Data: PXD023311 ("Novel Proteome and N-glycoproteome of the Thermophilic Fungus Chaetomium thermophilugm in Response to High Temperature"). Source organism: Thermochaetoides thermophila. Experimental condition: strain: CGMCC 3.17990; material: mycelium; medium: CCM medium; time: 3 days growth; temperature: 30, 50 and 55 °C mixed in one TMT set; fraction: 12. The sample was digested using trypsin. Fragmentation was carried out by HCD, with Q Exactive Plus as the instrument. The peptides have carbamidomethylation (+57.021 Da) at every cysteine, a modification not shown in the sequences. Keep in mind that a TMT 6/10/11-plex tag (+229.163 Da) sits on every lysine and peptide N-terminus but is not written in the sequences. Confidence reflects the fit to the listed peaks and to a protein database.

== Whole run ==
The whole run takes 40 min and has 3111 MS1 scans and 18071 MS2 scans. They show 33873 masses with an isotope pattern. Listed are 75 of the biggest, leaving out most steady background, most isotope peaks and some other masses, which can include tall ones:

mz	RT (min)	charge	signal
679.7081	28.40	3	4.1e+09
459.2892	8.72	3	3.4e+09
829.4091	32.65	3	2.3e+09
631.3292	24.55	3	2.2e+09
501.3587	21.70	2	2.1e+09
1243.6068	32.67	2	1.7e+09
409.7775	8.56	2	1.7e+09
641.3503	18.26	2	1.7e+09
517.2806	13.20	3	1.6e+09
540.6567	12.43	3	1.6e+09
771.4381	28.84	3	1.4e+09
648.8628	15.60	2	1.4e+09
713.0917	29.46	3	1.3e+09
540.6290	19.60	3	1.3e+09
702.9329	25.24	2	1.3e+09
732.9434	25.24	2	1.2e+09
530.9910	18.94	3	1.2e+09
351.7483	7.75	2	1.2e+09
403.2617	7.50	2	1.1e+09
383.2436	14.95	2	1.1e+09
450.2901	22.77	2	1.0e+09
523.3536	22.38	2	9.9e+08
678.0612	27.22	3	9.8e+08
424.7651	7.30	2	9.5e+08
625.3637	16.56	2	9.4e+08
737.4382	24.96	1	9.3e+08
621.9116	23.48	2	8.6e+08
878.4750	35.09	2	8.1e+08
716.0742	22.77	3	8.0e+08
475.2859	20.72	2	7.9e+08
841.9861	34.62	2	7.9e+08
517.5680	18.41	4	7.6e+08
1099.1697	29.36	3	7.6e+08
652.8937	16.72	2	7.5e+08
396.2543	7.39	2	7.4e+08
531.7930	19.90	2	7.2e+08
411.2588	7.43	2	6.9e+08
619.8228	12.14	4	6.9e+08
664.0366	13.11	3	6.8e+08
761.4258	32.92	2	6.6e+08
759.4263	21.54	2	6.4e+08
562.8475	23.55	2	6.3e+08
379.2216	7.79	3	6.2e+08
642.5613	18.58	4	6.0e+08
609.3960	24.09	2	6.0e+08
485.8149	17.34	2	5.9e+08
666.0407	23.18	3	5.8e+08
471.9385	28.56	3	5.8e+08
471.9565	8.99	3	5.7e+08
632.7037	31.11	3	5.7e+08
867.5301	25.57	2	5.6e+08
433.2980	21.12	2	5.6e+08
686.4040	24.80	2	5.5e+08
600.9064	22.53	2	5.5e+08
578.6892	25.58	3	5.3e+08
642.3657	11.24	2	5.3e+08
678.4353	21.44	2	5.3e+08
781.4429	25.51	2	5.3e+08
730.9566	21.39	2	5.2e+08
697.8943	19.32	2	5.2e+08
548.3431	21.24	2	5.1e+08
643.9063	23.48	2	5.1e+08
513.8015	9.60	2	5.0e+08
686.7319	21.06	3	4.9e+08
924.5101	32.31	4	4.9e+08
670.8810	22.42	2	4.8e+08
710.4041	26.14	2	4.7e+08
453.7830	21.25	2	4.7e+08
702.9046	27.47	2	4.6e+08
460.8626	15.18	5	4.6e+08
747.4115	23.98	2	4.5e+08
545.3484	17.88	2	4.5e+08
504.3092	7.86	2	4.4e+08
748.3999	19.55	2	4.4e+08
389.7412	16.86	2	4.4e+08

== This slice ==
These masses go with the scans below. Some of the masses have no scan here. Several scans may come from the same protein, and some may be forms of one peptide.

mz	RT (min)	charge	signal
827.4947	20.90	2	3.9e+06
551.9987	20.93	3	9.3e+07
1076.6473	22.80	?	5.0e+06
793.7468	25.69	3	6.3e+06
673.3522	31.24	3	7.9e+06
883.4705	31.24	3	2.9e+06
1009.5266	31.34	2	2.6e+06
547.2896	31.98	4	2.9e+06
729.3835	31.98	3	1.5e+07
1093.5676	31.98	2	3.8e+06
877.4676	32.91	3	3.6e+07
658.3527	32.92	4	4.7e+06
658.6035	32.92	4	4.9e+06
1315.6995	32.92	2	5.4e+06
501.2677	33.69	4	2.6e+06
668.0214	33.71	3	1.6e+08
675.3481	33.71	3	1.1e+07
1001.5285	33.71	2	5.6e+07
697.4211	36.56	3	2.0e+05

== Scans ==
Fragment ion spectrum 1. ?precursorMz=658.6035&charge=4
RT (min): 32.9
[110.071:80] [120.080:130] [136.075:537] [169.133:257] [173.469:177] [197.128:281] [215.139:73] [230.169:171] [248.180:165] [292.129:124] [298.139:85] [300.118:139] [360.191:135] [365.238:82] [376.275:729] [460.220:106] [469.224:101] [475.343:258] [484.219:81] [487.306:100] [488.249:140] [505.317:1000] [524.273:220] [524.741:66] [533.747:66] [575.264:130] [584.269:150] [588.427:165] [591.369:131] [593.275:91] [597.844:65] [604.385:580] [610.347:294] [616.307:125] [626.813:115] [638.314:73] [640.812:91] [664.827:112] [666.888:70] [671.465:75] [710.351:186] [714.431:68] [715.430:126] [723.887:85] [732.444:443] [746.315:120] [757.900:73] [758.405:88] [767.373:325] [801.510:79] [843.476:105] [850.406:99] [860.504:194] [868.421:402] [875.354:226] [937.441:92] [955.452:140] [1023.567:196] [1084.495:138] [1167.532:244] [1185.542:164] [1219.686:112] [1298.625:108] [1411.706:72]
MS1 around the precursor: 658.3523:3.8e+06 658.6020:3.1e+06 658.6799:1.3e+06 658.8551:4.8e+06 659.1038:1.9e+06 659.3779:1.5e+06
Ranking:
#1 MYWGTSETLLPVYQQVEK picked at isotope +1 [very strong, 99%]
Fragment matches: 136.075 immonium Y | 169.133 int PV-CO | 197.128 int PV | 215.139 int TL | 230.169 whole tag | 292.129 int YQ | 360.191 int PVY | 376.275 y1 | 487.306 y2-H2O | 488.249 int PVYQ | 505.317 y2 | 524.273 b2 | 604.385 y3 | 610.347 y8++ | 616.307 int PVYQQ | 666.888 y9++ | 710.351 b3 | 714.431 y4-H2O | 715.430 y4-H2O isotope | 732.444 y4 | 767.373 b4 | 843.476 y5-NH3 | 850.406 b5-H2O | 860.504 y5 | 868.421 b5 | 937.441 b6-H2O | 955.452 b6 | 1023.567 y6 | 1084.495 b7 | 1167.532 b8-H2O | 1185.542 b8 | 1219.686 y8 | 1298.625 b9 | 1411.706 b10

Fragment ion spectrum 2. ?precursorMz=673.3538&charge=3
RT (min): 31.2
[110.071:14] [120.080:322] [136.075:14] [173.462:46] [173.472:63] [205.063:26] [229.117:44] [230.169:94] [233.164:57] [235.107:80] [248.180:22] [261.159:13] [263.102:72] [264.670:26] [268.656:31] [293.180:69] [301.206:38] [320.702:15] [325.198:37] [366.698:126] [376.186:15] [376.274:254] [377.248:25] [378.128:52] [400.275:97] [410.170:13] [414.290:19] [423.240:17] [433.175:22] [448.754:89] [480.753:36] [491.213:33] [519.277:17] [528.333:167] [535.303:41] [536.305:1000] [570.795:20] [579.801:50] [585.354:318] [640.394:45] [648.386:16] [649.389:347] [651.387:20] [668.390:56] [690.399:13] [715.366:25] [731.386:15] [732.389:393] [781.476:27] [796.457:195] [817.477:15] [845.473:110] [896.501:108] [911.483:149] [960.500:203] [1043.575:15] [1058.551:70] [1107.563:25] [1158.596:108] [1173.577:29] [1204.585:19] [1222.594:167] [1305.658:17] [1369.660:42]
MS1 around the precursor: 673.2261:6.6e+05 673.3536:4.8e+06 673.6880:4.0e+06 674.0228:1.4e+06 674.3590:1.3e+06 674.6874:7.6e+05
Ranking:
#1 AVQGM(+15.99)LDFDFICK [very strong, 99%]
Fragment matches: 120.080 immonium F | 205.063 int GM(+15.99) | 229.117 int LD | 230.169 whole tag | 233.164 int FI-CO | 235.107 int DF-CO | 261.159 int FI | 263.102 int DF | 268.656 y2++ | 301.206 b1 | 325.198 y3++ | 376.186 int LDF | 376.274 y1 | 378.128 int DFD | 400.275 b2 | 410.170 int FDF | 433.175 int GM(+15.99)LD | 491.213 int LDFD | 519.277 y2-NH3 | 528.333 b3 | 536.305 y2 | 585.354 b4 | 649.389 y3 | 668.390 b5-CH4SO | 715.366 b5-NH3 | 732.389 b5 | 781.476 b6-CH4SO | 796.457 y4 | 817.477 a6 | 845.473 b6 | 896.501 b7-CH4SO | 911.483 y5 | 960.500 b7 | 1043.575 b8-CH4SO | 1058.551 y6 | 1107.563 b8 | 1158.596 b9-CH4SO | 1173.577 y7 | 1204.585 b9-H2O | 1222.594 b9 | 1305.658 b10-CH4SO | 1369.660 b10

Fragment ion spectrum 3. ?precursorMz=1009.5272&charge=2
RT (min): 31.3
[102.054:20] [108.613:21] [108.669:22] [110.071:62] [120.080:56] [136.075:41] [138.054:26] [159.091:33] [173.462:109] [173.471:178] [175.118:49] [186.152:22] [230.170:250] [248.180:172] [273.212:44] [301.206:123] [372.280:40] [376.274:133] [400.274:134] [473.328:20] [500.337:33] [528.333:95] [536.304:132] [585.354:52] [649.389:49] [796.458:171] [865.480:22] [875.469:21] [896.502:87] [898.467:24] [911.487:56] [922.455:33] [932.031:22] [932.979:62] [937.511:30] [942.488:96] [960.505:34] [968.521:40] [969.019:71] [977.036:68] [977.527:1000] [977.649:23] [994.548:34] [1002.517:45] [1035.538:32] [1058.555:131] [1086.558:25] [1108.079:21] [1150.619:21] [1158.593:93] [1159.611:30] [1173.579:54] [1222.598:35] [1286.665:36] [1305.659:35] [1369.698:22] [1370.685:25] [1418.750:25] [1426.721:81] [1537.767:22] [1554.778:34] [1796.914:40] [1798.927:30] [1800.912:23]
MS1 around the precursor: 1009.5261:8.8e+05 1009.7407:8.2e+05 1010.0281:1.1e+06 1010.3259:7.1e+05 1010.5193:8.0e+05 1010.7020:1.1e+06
The same neutral mass as scan 2, at another charge and at about the same time. Recurring here: scan 2's b9, y1, y2, y3, y4, y5, y6 and y7.
Ranking:
#1 AVQGM(+15.99)LDFDFICK [very strong, 99%]
Fragment matches: 120.080 immonium F | 230.170 whole tag | 273.212 a1 | 301.206 b1 | 372.280 a2 | 376.274 y1 | 400.274 b2 | 500.337 a3 | 528.333 b3 | 536.304 y2 | 585.354 b4 | 649.389 y3 | 796.458 y4 | 896.502 b7-CH4SO | 911.487 y5 | 942.488 b7-H2O | 960.505 b7 | 977.527 prec-CH4SO++ | 1058.555 y6 | 1158.593 b9-CH4SO | 1173.579 y7 | 1222.598 b9 | 1286.665 y8 | 1305.659 b10-CH4SO | 1369.698 y9-CH4SO | 1418.750 b11-CH4SO | 1426.721 y10-CH4SO | 1554.778 y11-CH4SO

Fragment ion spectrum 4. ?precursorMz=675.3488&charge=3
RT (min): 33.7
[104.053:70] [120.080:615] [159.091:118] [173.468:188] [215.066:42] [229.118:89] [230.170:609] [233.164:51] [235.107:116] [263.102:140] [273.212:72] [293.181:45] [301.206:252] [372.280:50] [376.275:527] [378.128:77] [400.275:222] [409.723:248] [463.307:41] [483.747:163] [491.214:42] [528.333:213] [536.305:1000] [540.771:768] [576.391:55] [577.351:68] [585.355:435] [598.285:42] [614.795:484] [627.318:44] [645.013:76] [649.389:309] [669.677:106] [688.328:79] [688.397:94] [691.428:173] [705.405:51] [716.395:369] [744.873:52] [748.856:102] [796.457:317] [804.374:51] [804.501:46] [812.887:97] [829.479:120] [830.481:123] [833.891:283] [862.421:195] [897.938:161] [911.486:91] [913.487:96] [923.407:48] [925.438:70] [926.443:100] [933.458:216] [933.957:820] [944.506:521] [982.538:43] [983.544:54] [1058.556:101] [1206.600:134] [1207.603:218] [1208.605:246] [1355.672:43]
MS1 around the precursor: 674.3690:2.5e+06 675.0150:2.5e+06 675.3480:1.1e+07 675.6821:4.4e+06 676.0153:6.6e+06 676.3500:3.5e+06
Against scan 3, the neutral mass is about 5.98 Da heavier. Recurring here: that scan's b1, b2, b3, b4, y1, y2, y3 and y4.
Ranking:
#1 AVQGMLDFDFICK and a sodium ion in place of a proton (+21.982 Da), position not fixed by the fragments [strong, 90%]
Fragment matches: 104.053 immonium M | 120.080 immonium F | 229.118 int LD | 230.170 whole tag | 235.107 int DF-CO | 263.102 int DF | 273.212 a1 | 301.206 b1 | 372.280 a2 | 376.275 y1 | 400.275 b2 | 528.333 b3 | 536.305 y2 | 540.771 y6++ | 585.355 b4 | 598.285 y7++ | 649.389 y3 | 669.677 prec-NH3+++ | 688.397 a5 | 716.395 b5 | 748.856 y10++ | 796.457 y4 | 804.374 y11-NH3++ | 812.887 y11++ | 829.479 b6 | 830.481 b6 isotope | 862.421 y12++ | 933.458 y5 | 944.506 b7

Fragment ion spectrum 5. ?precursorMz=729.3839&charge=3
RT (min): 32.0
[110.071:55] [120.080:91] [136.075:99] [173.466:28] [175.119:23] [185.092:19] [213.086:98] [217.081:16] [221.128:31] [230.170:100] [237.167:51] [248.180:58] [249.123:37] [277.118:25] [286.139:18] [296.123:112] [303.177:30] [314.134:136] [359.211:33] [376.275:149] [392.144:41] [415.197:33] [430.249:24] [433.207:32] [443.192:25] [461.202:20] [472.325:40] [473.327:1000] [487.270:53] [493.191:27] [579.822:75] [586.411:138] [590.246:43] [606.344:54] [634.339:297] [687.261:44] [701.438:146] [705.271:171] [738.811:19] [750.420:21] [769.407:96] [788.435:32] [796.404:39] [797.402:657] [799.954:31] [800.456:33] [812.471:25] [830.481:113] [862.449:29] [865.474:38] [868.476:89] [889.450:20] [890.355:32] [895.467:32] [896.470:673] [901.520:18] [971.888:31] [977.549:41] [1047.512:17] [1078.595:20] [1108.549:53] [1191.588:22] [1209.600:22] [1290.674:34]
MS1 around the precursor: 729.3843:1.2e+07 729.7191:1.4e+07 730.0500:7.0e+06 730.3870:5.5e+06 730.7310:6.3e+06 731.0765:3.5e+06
Ranking:
#1 EAGFYVPDTFEDLPK [very strong, 99%]
Fragment matches: 120.080 immonium F | 136.075 immonium Y | 185.092 int PD-CO | 213.086 int PD | 217.081 int DT | 221.128 int TF-CO | 230.170 whole tag | 237.167 y2++ | 249.123 int TF | 277.118 int FE | 296.123 int PDT-H2O | 314.134 int PDT | 359.211 b1 | 376.275 y1 | 392.144 int FED | 430.249 b2 | 461.202 int PDTF | 473.327 y2 | 487.270 b3 | 493.191 int DTFE | 586.411 y3 | 590.246 int PDTFE | 606.344 a4 | 634.339 b4 | 701.438 y4 | 705.271 int PDTFED | 769.407 a5 | 797.402 b5 | 812.471 y5-H2O | 830.481 y5 | 868.476 a6 | 896.470 b6 | 977.549 y6 | 1078.595 y7 | 1108.549 b8 | 1191.588 b9-H2O | 1209.600 b9 | 1290.674 y9

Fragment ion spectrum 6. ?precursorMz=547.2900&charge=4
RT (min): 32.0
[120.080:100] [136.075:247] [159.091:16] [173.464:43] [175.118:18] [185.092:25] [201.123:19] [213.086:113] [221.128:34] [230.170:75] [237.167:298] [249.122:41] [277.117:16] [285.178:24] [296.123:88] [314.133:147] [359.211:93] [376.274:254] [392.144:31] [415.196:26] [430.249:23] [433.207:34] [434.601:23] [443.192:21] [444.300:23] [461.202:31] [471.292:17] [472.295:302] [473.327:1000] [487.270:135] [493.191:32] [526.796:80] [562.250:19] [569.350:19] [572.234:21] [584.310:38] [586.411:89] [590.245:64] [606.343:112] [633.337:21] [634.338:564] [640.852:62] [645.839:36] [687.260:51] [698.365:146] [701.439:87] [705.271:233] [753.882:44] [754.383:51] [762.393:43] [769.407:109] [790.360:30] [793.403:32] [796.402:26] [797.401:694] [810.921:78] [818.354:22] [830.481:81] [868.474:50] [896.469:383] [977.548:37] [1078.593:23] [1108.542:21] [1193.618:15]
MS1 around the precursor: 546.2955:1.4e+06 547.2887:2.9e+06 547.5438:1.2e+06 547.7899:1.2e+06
Same neutral mass as scan 5, in a different charge state and at about the same time. Shared peaks include that scan's y1, y2, y2++, y3, y4, y5, y6 and y7.
Ranking:
#1 EAGFYVPDTFEDLPK [very strong, 99%]
Fragment matches: 120.080 immonium F | 136.075 immonium Y | 185.092 int PD-CO | 213.086 int PD | 221.128 int TF-CO | 230.170 whole tag | 237.167 y2++ | 249.122 int TF | 277.117 int FE | 296.123 int PDT-H2O | 314.133 int PDT | 359.211 b1 | 376.274 y1 | 392.144 int FED | 430.249 b2 | 461.202 int PDTF | 473.327 y2 | 487.270 b3 | 493.191 int DTFE | 586.411 y3 | 590.245 int PDTFE | 606.343 a4 | 634.338 b4 | 645.839 y9++ | 701.439 y4 | 705.271 int PDTFED | 769.407 a5 | 797.401 b5 | 830.481 y5 | 868.474 a6 | 896.469 b6 | 977.548 y6 | 1078.593 y7 | 1108.542 b8 | 1193.618 y8

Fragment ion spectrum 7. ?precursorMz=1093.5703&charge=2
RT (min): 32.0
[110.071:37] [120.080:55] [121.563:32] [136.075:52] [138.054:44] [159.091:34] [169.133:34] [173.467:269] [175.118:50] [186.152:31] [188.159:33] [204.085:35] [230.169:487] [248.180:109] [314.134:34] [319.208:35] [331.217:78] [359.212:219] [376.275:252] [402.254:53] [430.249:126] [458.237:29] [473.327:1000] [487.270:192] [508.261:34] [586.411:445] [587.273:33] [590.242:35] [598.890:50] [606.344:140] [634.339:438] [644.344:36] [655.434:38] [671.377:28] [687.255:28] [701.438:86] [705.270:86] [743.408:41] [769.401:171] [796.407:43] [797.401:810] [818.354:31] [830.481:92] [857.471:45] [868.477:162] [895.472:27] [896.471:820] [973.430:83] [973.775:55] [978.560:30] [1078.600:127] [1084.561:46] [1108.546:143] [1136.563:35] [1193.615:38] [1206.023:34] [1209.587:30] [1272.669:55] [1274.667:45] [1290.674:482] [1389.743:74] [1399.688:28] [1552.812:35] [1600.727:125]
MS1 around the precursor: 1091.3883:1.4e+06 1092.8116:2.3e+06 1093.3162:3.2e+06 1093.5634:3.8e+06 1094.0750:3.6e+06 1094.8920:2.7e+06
The same neutral mass as scan 5, in a different charge state and at about the same time. Shared peaks include that scan's b9, y1, y2, y3, y4, y5, y7 and y9.
Ranking:
#1 EAGFYVPDTFEDLPK [very strong, 99%]
Fragment matches: 120.080 immonium F | 136.075 immonium Y | 230.169 whole tag | 314.134 int PDT | 331.217 a1 | 359.212 b1 | 376.275 y1 | 402.254 a2 | 430.249 b2 | 473.327 y2 | 487.270 b3 | 586.411 y3 | 590.242 int PDTFE | 606.344 a4 | 634.339 b4 | 701.438 y4 | 705.270 int PDTFED | 769.401 a5 | 797.401 b5 | 830.481 y5 | 868.477 a6 | 896.471 b6 | 1078.600 y7 | 1084.561 prec-H2O++ | 1108.546 b8 | 1193.615 y8 | 1209.587 b9 | 1272.669 y9-H2O | 1290.674 y9 | 1389.743 y10 | 1552.812 y11 | 1600.727 b12

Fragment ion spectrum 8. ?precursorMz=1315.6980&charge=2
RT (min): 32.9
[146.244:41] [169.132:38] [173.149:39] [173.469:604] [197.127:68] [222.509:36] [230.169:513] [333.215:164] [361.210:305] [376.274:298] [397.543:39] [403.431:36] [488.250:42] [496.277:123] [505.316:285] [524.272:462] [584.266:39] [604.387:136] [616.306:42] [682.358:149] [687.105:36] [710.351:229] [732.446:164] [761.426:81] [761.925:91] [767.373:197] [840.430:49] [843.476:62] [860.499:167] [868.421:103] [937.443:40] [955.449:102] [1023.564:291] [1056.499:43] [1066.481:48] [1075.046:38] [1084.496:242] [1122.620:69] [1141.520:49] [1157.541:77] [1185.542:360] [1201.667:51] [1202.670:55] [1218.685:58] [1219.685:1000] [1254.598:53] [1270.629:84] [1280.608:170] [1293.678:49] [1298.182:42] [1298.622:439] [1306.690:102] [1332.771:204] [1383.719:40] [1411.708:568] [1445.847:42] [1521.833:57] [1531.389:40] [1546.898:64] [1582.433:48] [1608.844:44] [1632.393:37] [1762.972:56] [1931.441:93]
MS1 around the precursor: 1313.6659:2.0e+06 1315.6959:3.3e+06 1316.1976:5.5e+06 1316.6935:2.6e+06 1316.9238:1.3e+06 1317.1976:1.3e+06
Ranking:
#1 MYWGTSETLLPVYQQVEK [very strong, 99%]
Fragment matches: 169.132 int PV-CO | 197.127 int PV | 230.169 whole tag | 333.215 a1 | 361.210 b1 | 376.274 y1 | 488.250 int PVYQ | 496.277 a2 | 505.316 y2 | 524.272 b2 | 604.387 y3 | 616.306 int PVYQQ | 682.358 a3 | 710.351 b3 | 732.446 y4 | 767.373 b4 | 840.430 a5 | 843.476 y5-NH3 | 860.499 y5 | 868.421 b5 | 937.443 b6-H2O | 955.449 b6 | 1023.564 y6 | 1056.499 a7 | 1066.481 b7-H2O | 1084.496 b7 | 1157.541 a8 | 1185.542 b8 | 1201.667 y8-H2O | 1202.670 y8-NH3 | 1219.685 y8 | 1270.629 a9 | 1280.608 b9-H2O | 1298.622 b9 | 1306.690 prec-H2O++ | 1332.771 y9 | 1383.719 a10 | 1411.708 b10 | 1445.847 y10 | 1546.898 y11 | 1762.972 y13

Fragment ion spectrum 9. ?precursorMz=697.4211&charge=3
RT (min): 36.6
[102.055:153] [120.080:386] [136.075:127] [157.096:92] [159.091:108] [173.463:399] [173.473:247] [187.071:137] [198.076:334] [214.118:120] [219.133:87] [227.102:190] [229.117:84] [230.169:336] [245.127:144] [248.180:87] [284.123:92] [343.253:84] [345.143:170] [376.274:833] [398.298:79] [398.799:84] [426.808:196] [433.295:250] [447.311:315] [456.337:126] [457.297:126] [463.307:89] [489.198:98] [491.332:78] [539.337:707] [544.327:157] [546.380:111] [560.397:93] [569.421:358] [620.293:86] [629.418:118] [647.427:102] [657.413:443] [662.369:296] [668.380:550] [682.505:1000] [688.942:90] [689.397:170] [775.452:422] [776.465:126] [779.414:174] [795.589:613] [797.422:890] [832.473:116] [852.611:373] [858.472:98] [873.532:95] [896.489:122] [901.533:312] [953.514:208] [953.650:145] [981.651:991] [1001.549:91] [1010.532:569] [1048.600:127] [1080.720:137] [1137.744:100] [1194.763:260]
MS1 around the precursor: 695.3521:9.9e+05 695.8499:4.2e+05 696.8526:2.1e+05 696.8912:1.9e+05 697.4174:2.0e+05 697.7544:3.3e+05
Ranking:
#1 ILLLLGEVGGVEEYK [very strong, 99%]
Fragment matches: 102.055 immonium E | 136.075 immonium Y | 157.096 int VG | 187.071 int GE | 214.118 int VGG | 229.117 int EV | 230.169 whole tag | 343.253 b1 | 376.274 y1 | 456.337 b2 | 539.337 y2 | 569.421 b3 | 668.380 y3 | 682.505 b4 | 779.414 y4-H2O | 795.589 b5 | 797.422 y4 | 852.611 b6 | 896.489 y5 | 953.514 y6 | 981.651 b7 | 1010.532 y7 | 1080.720 b8 | 1137.744 b9 | 1194.763 b10

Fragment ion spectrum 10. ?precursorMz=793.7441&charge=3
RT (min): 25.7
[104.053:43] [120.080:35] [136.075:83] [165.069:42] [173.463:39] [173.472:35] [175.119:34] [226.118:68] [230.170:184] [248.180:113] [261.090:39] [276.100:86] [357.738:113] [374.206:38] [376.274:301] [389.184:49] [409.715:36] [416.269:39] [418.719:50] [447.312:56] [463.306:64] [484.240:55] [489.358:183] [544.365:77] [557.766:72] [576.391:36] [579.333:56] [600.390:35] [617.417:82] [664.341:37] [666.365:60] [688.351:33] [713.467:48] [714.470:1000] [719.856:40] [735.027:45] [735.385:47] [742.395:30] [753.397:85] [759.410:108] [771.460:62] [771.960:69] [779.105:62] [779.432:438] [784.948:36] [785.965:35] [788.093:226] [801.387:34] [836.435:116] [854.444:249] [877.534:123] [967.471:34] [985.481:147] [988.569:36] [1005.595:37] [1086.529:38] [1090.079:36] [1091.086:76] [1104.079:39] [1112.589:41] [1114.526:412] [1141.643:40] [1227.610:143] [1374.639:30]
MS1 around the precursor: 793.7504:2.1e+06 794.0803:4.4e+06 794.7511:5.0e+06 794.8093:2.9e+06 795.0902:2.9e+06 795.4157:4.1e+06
Ranking:
#1 SVYSSTMELM(+15.99)QYPQIK [very strong, 99%]
Fragment matches: 104.053 immonium M | 136.075 immonium Y | 226.118 int PQ | 230.170 whole tag | 261.090 int ME | 276.100 int M(+15.99)Q | 357.738 y4++ | 376.274 y1 | 389.184 int LM(+15.99)Q | 416.269 b2 | 489.358 y2 | 579.333 b3 | 600.390 y3-NH3 | 617.417 y3 | 666.365 b4 | 688.351 y15+++ | 714.470 y4 | 735.385 b5-H2O | 753.397 b5 | 836.435 b6-H2O | 854.444 b6 | 877.534 y5 | 967.471 b7-H2O | 985.481 b7 | 988.569 y6-NH3 | 1005.595 y6 | 1086.529 a8 | 1114.526 b8 | 1227.610 b9 | 1374.639 b10

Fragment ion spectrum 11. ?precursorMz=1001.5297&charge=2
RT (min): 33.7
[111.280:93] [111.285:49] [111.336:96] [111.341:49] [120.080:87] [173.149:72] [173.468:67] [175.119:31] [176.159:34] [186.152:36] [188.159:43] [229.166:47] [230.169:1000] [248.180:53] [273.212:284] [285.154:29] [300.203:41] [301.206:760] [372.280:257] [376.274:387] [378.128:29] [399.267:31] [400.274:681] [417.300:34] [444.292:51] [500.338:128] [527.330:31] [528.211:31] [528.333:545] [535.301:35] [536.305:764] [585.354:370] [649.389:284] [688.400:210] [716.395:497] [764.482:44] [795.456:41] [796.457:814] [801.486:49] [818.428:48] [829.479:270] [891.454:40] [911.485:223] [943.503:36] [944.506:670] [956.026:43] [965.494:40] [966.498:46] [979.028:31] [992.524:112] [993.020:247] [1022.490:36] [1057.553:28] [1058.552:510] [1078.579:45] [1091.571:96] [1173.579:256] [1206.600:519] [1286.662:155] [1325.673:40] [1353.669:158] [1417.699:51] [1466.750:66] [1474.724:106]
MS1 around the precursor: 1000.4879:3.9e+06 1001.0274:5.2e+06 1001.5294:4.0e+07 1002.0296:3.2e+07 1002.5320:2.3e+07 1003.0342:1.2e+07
Compared with scan 2, the neutral mass is about 15.99 Da lighter. The peaks in common include scan 2's b4, y1, y2, y3, y4, y5, y6 and y7. Moved by the same mass: that scan's b5 to 716.395, b6 to 829.479, b7 to 944.506, b8 to 1091.571, b9 to 1206.600.
Ranking:
#1 AVQGMLDFDFICK [very strong, 99%]
Fragment matches: 120.080 immonium F | 230.169 whole tag | 273.212 a1 | 285.154 int VQG | 301.206 b1 | 372.280 a2 | 376.274 y1 | 378.128 int DFD | 400.274 b2 | 500.338 a3 | 528.333 b3 | 536.305 y2 | 585.354 b4 | 649.389 y3 | 688.400 a5 | 716.395 b5 | 796.457 y4 | 801.486 a6 | 829.479 b6 | 911.485 y5 | 944.506 b7 | 992.524 prec-H2O++ | 993.020 prec-NH3++ | 1058.552 y6 | 1091.571 b8 | 1173.579 y7 | 1206.600 b9 | 1286.662 y8 | 1325.673 a10 | 1353.669 b10 | 1417.699 y9 | 1466.750 b11 | 1474.724 y10

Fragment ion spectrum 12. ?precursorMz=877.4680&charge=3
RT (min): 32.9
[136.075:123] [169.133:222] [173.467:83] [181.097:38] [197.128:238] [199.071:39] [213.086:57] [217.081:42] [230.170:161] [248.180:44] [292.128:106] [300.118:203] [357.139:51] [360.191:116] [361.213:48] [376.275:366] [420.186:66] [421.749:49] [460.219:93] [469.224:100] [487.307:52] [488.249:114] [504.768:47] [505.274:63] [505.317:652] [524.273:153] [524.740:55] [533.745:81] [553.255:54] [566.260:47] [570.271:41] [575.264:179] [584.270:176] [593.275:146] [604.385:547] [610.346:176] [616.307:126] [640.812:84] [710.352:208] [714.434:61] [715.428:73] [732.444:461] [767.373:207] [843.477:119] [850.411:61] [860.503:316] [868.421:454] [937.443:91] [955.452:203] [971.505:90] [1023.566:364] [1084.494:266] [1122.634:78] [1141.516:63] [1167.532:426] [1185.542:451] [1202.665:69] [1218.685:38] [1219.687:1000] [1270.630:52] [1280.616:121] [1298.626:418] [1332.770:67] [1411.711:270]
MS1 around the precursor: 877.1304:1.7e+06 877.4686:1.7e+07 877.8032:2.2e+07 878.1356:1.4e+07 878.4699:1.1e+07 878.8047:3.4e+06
The same neutral mass as scan 8, at another charge and at about the same time. The peaks in common include that scan's y1, y2, y3, y4, y5, y6, y8 and y9.
Ranking:
#1 MYWGTSETLLPVYQQVEK [very strong, 99%]
Fragment matches: 136.075 immonium Y | 169.133 int PV-CO | 197.128 int PV | 199.071 int SE-H2O | 217.081 int SE | 230.170 whole tag | 292.128 int YQ | 360.191 int PVY | 361.213 b1 | 376.275 y1 | 420.186 int YQQ | 421.749 y5-H2O++ | 487.307 y2-H2O | 488.249 int PVYQ | 505.317 y2 | 524.273 b2 | 604.385 y3 | 610.346 y8++ | 616.307 int PVYQQ | 710.352 b3 | 714.434 y4-H2O | 732.444 y4 | 767.373 b4 | 843.477 y5-NH3 | 850.411 b5-H2O | 860.503 y5 | 868.421 b5 | 937.443 b6-H2O | 955.452 b6 | 1023.566 y6 | 1084.494 b7 | 1122.634 y7 | 1167.532 b8-H2O | 1185.542 b8 | 1202.665 y8-NH3 | 1219.687 y8 | 1270.630 a9 | 1280.616 b9-H2O | 1298.626 b9 | 1332.770 y9 | 1411.711 b10

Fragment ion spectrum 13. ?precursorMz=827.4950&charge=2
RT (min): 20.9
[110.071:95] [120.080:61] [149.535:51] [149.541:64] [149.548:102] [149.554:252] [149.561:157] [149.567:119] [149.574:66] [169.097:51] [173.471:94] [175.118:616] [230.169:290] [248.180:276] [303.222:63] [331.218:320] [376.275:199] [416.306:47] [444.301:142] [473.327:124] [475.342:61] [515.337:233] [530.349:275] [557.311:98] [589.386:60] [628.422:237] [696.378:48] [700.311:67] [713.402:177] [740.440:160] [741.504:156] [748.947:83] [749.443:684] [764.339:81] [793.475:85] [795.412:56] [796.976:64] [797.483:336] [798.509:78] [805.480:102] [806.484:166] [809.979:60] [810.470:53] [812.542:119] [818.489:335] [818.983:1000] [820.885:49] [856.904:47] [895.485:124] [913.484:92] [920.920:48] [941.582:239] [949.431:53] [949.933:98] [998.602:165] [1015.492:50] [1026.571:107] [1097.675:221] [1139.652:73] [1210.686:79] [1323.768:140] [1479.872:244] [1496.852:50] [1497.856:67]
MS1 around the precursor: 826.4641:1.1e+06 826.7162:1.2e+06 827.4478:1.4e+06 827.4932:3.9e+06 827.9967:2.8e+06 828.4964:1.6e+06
Ranking:
#1 TIAIIAEGVPERR [very strong, 99%]
Fragment matches: 175.118 y1 | 230.169 whole tag | 303.222 a1 | 331.218 b1 | 416.306 a2 | 444.301 b2 | 515.337 b3 | 557.311 y4 | 628.422 b4 | 696.378 y6-NH3 | 713.402 y6 | 740.440 b12++ | 741.504 b5 | 812.542 b6 | 818.489 prec-H2O++ | 818.983 prec-NH3++ | 913.484 y8 | 941.582 b7 | 998.602 b8 | 1026.571 y9 | 1097.675 b9 | 1139.652 y10 | 1210.686 y11 | 1323.768 b11 | 1479.872 b12

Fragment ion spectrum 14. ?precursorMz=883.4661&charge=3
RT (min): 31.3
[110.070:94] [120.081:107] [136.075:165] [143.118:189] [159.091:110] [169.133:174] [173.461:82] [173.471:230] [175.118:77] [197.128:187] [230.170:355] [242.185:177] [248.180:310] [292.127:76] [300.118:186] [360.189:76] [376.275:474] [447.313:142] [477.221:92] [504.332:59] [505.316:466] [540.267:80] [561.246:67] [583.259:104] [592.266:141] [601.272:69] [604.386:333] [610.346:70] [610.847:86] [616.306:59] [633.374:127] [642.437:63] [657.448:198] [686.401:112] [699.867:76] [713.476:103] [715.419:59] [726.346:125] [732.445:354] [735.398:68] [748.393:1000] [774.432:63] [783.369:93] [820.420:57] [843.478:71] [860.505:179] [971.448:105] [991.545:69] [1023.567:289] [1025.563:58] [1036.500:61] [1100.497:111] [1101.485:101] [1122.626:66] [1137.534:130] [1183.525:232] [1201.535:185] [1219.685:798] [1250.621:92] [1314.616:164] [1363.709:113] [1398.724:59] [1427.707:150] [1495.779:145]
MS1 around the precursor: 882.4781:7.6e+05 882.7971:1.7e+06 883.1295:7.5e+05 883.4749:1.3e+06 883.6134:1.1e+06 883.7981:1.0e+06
Ranking:
#1 M(+15.99)YWGTSETLLPVYQQVEK picked at isotope +2 [very strong, 99%]
Fragment matches: 136.075 immonium Y | 159.091 immonium W | 169.133 int PV-CO | 197.128 int PV | 230.170 whole tag | 292.127 int YQ | 360.189 int PVY | 376.275 y1 | 505.316 y2 | 540.267 b2 | 604.386 y3 | 610.346 y8++ | 610.847 y8++ isotope | 616.306 int PVYQQ | 715.419 y4-NH3 | 726.346 b3 | 732.445 y4 | 783.369 b4 | 820.420 b5-CH4SO | 843.478 y5-NH3 | 860.505 y5 | 971.448 b6 | 1023.567 y6 | 1100.497 b7 | 1122.626 y7 | 1137.534 b8-CH4SO | 1183.525 b8-H2O | 1201.535 b8 | 1219.685 y8 | 1250.621 b9-CH4SO | 1314.616 b9 | 1363.709 b10-CH4SO | 1427.707 b10

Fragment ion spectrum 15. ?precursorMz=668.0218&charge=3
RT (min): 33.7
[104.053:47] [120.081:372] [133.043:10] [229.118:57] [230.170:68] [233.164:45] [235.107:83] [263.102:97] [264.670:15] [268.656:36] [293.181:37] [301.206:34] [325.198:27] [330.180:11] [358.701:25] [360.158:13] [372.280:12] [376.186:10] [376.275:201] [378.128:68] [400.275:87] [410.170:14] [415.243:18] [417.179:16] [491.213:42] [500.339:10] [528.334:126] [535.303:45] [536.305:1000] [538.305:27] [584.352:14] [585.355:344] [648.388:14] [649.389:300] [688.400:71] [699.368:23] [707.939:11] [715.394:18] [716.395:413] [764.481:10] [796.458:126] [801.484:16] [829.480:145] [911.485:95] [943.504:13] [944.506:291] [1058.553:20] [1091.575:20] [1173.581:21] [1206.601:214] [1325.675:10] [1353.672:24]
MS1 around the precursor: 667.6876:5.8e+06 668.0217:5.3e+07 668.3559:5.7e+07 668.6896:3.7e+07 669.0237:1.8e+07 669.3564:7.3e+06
Same neutral mass as scan 11, at another charge and at about the same time. Recurring here: that scan's b10, y1, y2, y3, y4, y5, y6 and y7.
Ranking:
#1 AVQGMLDFDFICK [very strong, 99%]
Fragment matches: 104.053 immonium M | 120.081 immonium F | 133.043 immonium C(cam) | 229.118 int LD | 230.170 whole tag | 235.107 int DF-CO | 263.102 int DF | 268.656 y2++ | 301.206 b1 | 325.198 y3++ | 360.158 int MLD | 372.280 a2 | 376.186 int LDF | 376.275 y1 | 378.128 int DFD | 400.275 b2 | 410.170 int FDF | 417.179 int GMLD | 491.213 int LDFD | 500.339 a3 | 528.334 b3 | 536.305 y2 | 585.355 b4 | 649.389 y3 | 688.400 a5 | 699.368 b5-NH3 | 716.395 b5 | 796.458 y4 | 801.484 a6 | 829.480 b6 | 911.485 y5 | 944.506 b7 | 1058.553 y6 | 1091.575 b8 | 1173.581 y7 | 1206.601 b9 | 1325.675 a10 | 1353.672 b10

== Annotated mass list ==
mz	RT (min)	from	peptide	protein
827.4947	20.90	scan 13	TIAIIAEGVPERR	ATP citrate synthase (G0S246)
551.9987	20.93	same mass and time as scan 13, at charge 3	TIAIIAEGVPERR	ATP citrate synthase (G0S246)
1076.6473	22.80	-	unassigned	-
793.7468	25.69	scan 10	SVYSSTMELM(+15.99)QYPQIK	ATP citrate synthase (G0S246)
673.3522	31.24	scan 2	AVQGM(+15.99)LDFDFICK	ATP citrate synthase (G0S246)
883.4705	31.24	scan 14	M(+15.99)YWGTSETLLPVYQQVEK picked at isotope +2	ATP citrate synthase (G0S246)
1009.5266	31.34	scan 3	AVQGM(+15.99)LDFDFICK	ATP citrate synthase (G0S246)
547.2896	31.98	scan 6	EAGFYVPDTFEDLPK	ATP citrate synthase (G0S246)
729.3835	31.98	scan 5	EAGFYVPDTFEDLPK	ATP citrate synthase (G0S246)
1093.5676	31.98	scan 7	EAGFYVPDTFEDLPK	ATP citrate synthase (G0S246)
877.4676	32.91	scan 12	MYWGTSETLLPVYQQVEK	ATP citrate synthase (G0S246)
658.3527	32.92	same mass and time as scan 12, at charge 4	MYWGTSETLLPVYQQVEK	ATP citrate synthase (G0S246)
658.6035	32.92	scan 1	MYWGTSETLLPVYQQVEK picked at isotope +1	ATP citrate synthase (G0S246)
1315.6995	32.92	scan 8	MYWGTSETLLPVYQQVEK	ATP citrate synthase (G0S246)
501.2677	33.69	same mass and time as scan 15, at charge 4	AVQGMLDFDFICK	ATP citrate synthase (G0S246)
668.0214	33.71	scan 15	AVQGMLDFDFICK	ATP citrate synthase (G0S246)
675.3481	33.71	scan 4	AVQGMLDFDFICK plus a sodium ion in place of a proton (+21.982 Da), site not determined	ATP citrate synthase (G0S246)
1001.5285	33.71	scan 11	AVQGMLDFDFICK	ATP citrate synthase (G0S246)
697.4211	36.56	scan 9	ILLLLGEVGGVEEYK	ATP citrate synthase (G0S246)

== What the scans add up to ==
- Scans 1, 2, 3, 4, 5, 6, 7, 8, 9, 10, 11, 12, 13, 14 and 15: 6 peptides of ATP citrate synthase (CTHT_0015950, G0S246, Chaetomium thermophilum). These scans cover residues 53-65, 86-103, 122-150, 257-271 and 326-340 of its 659 residues.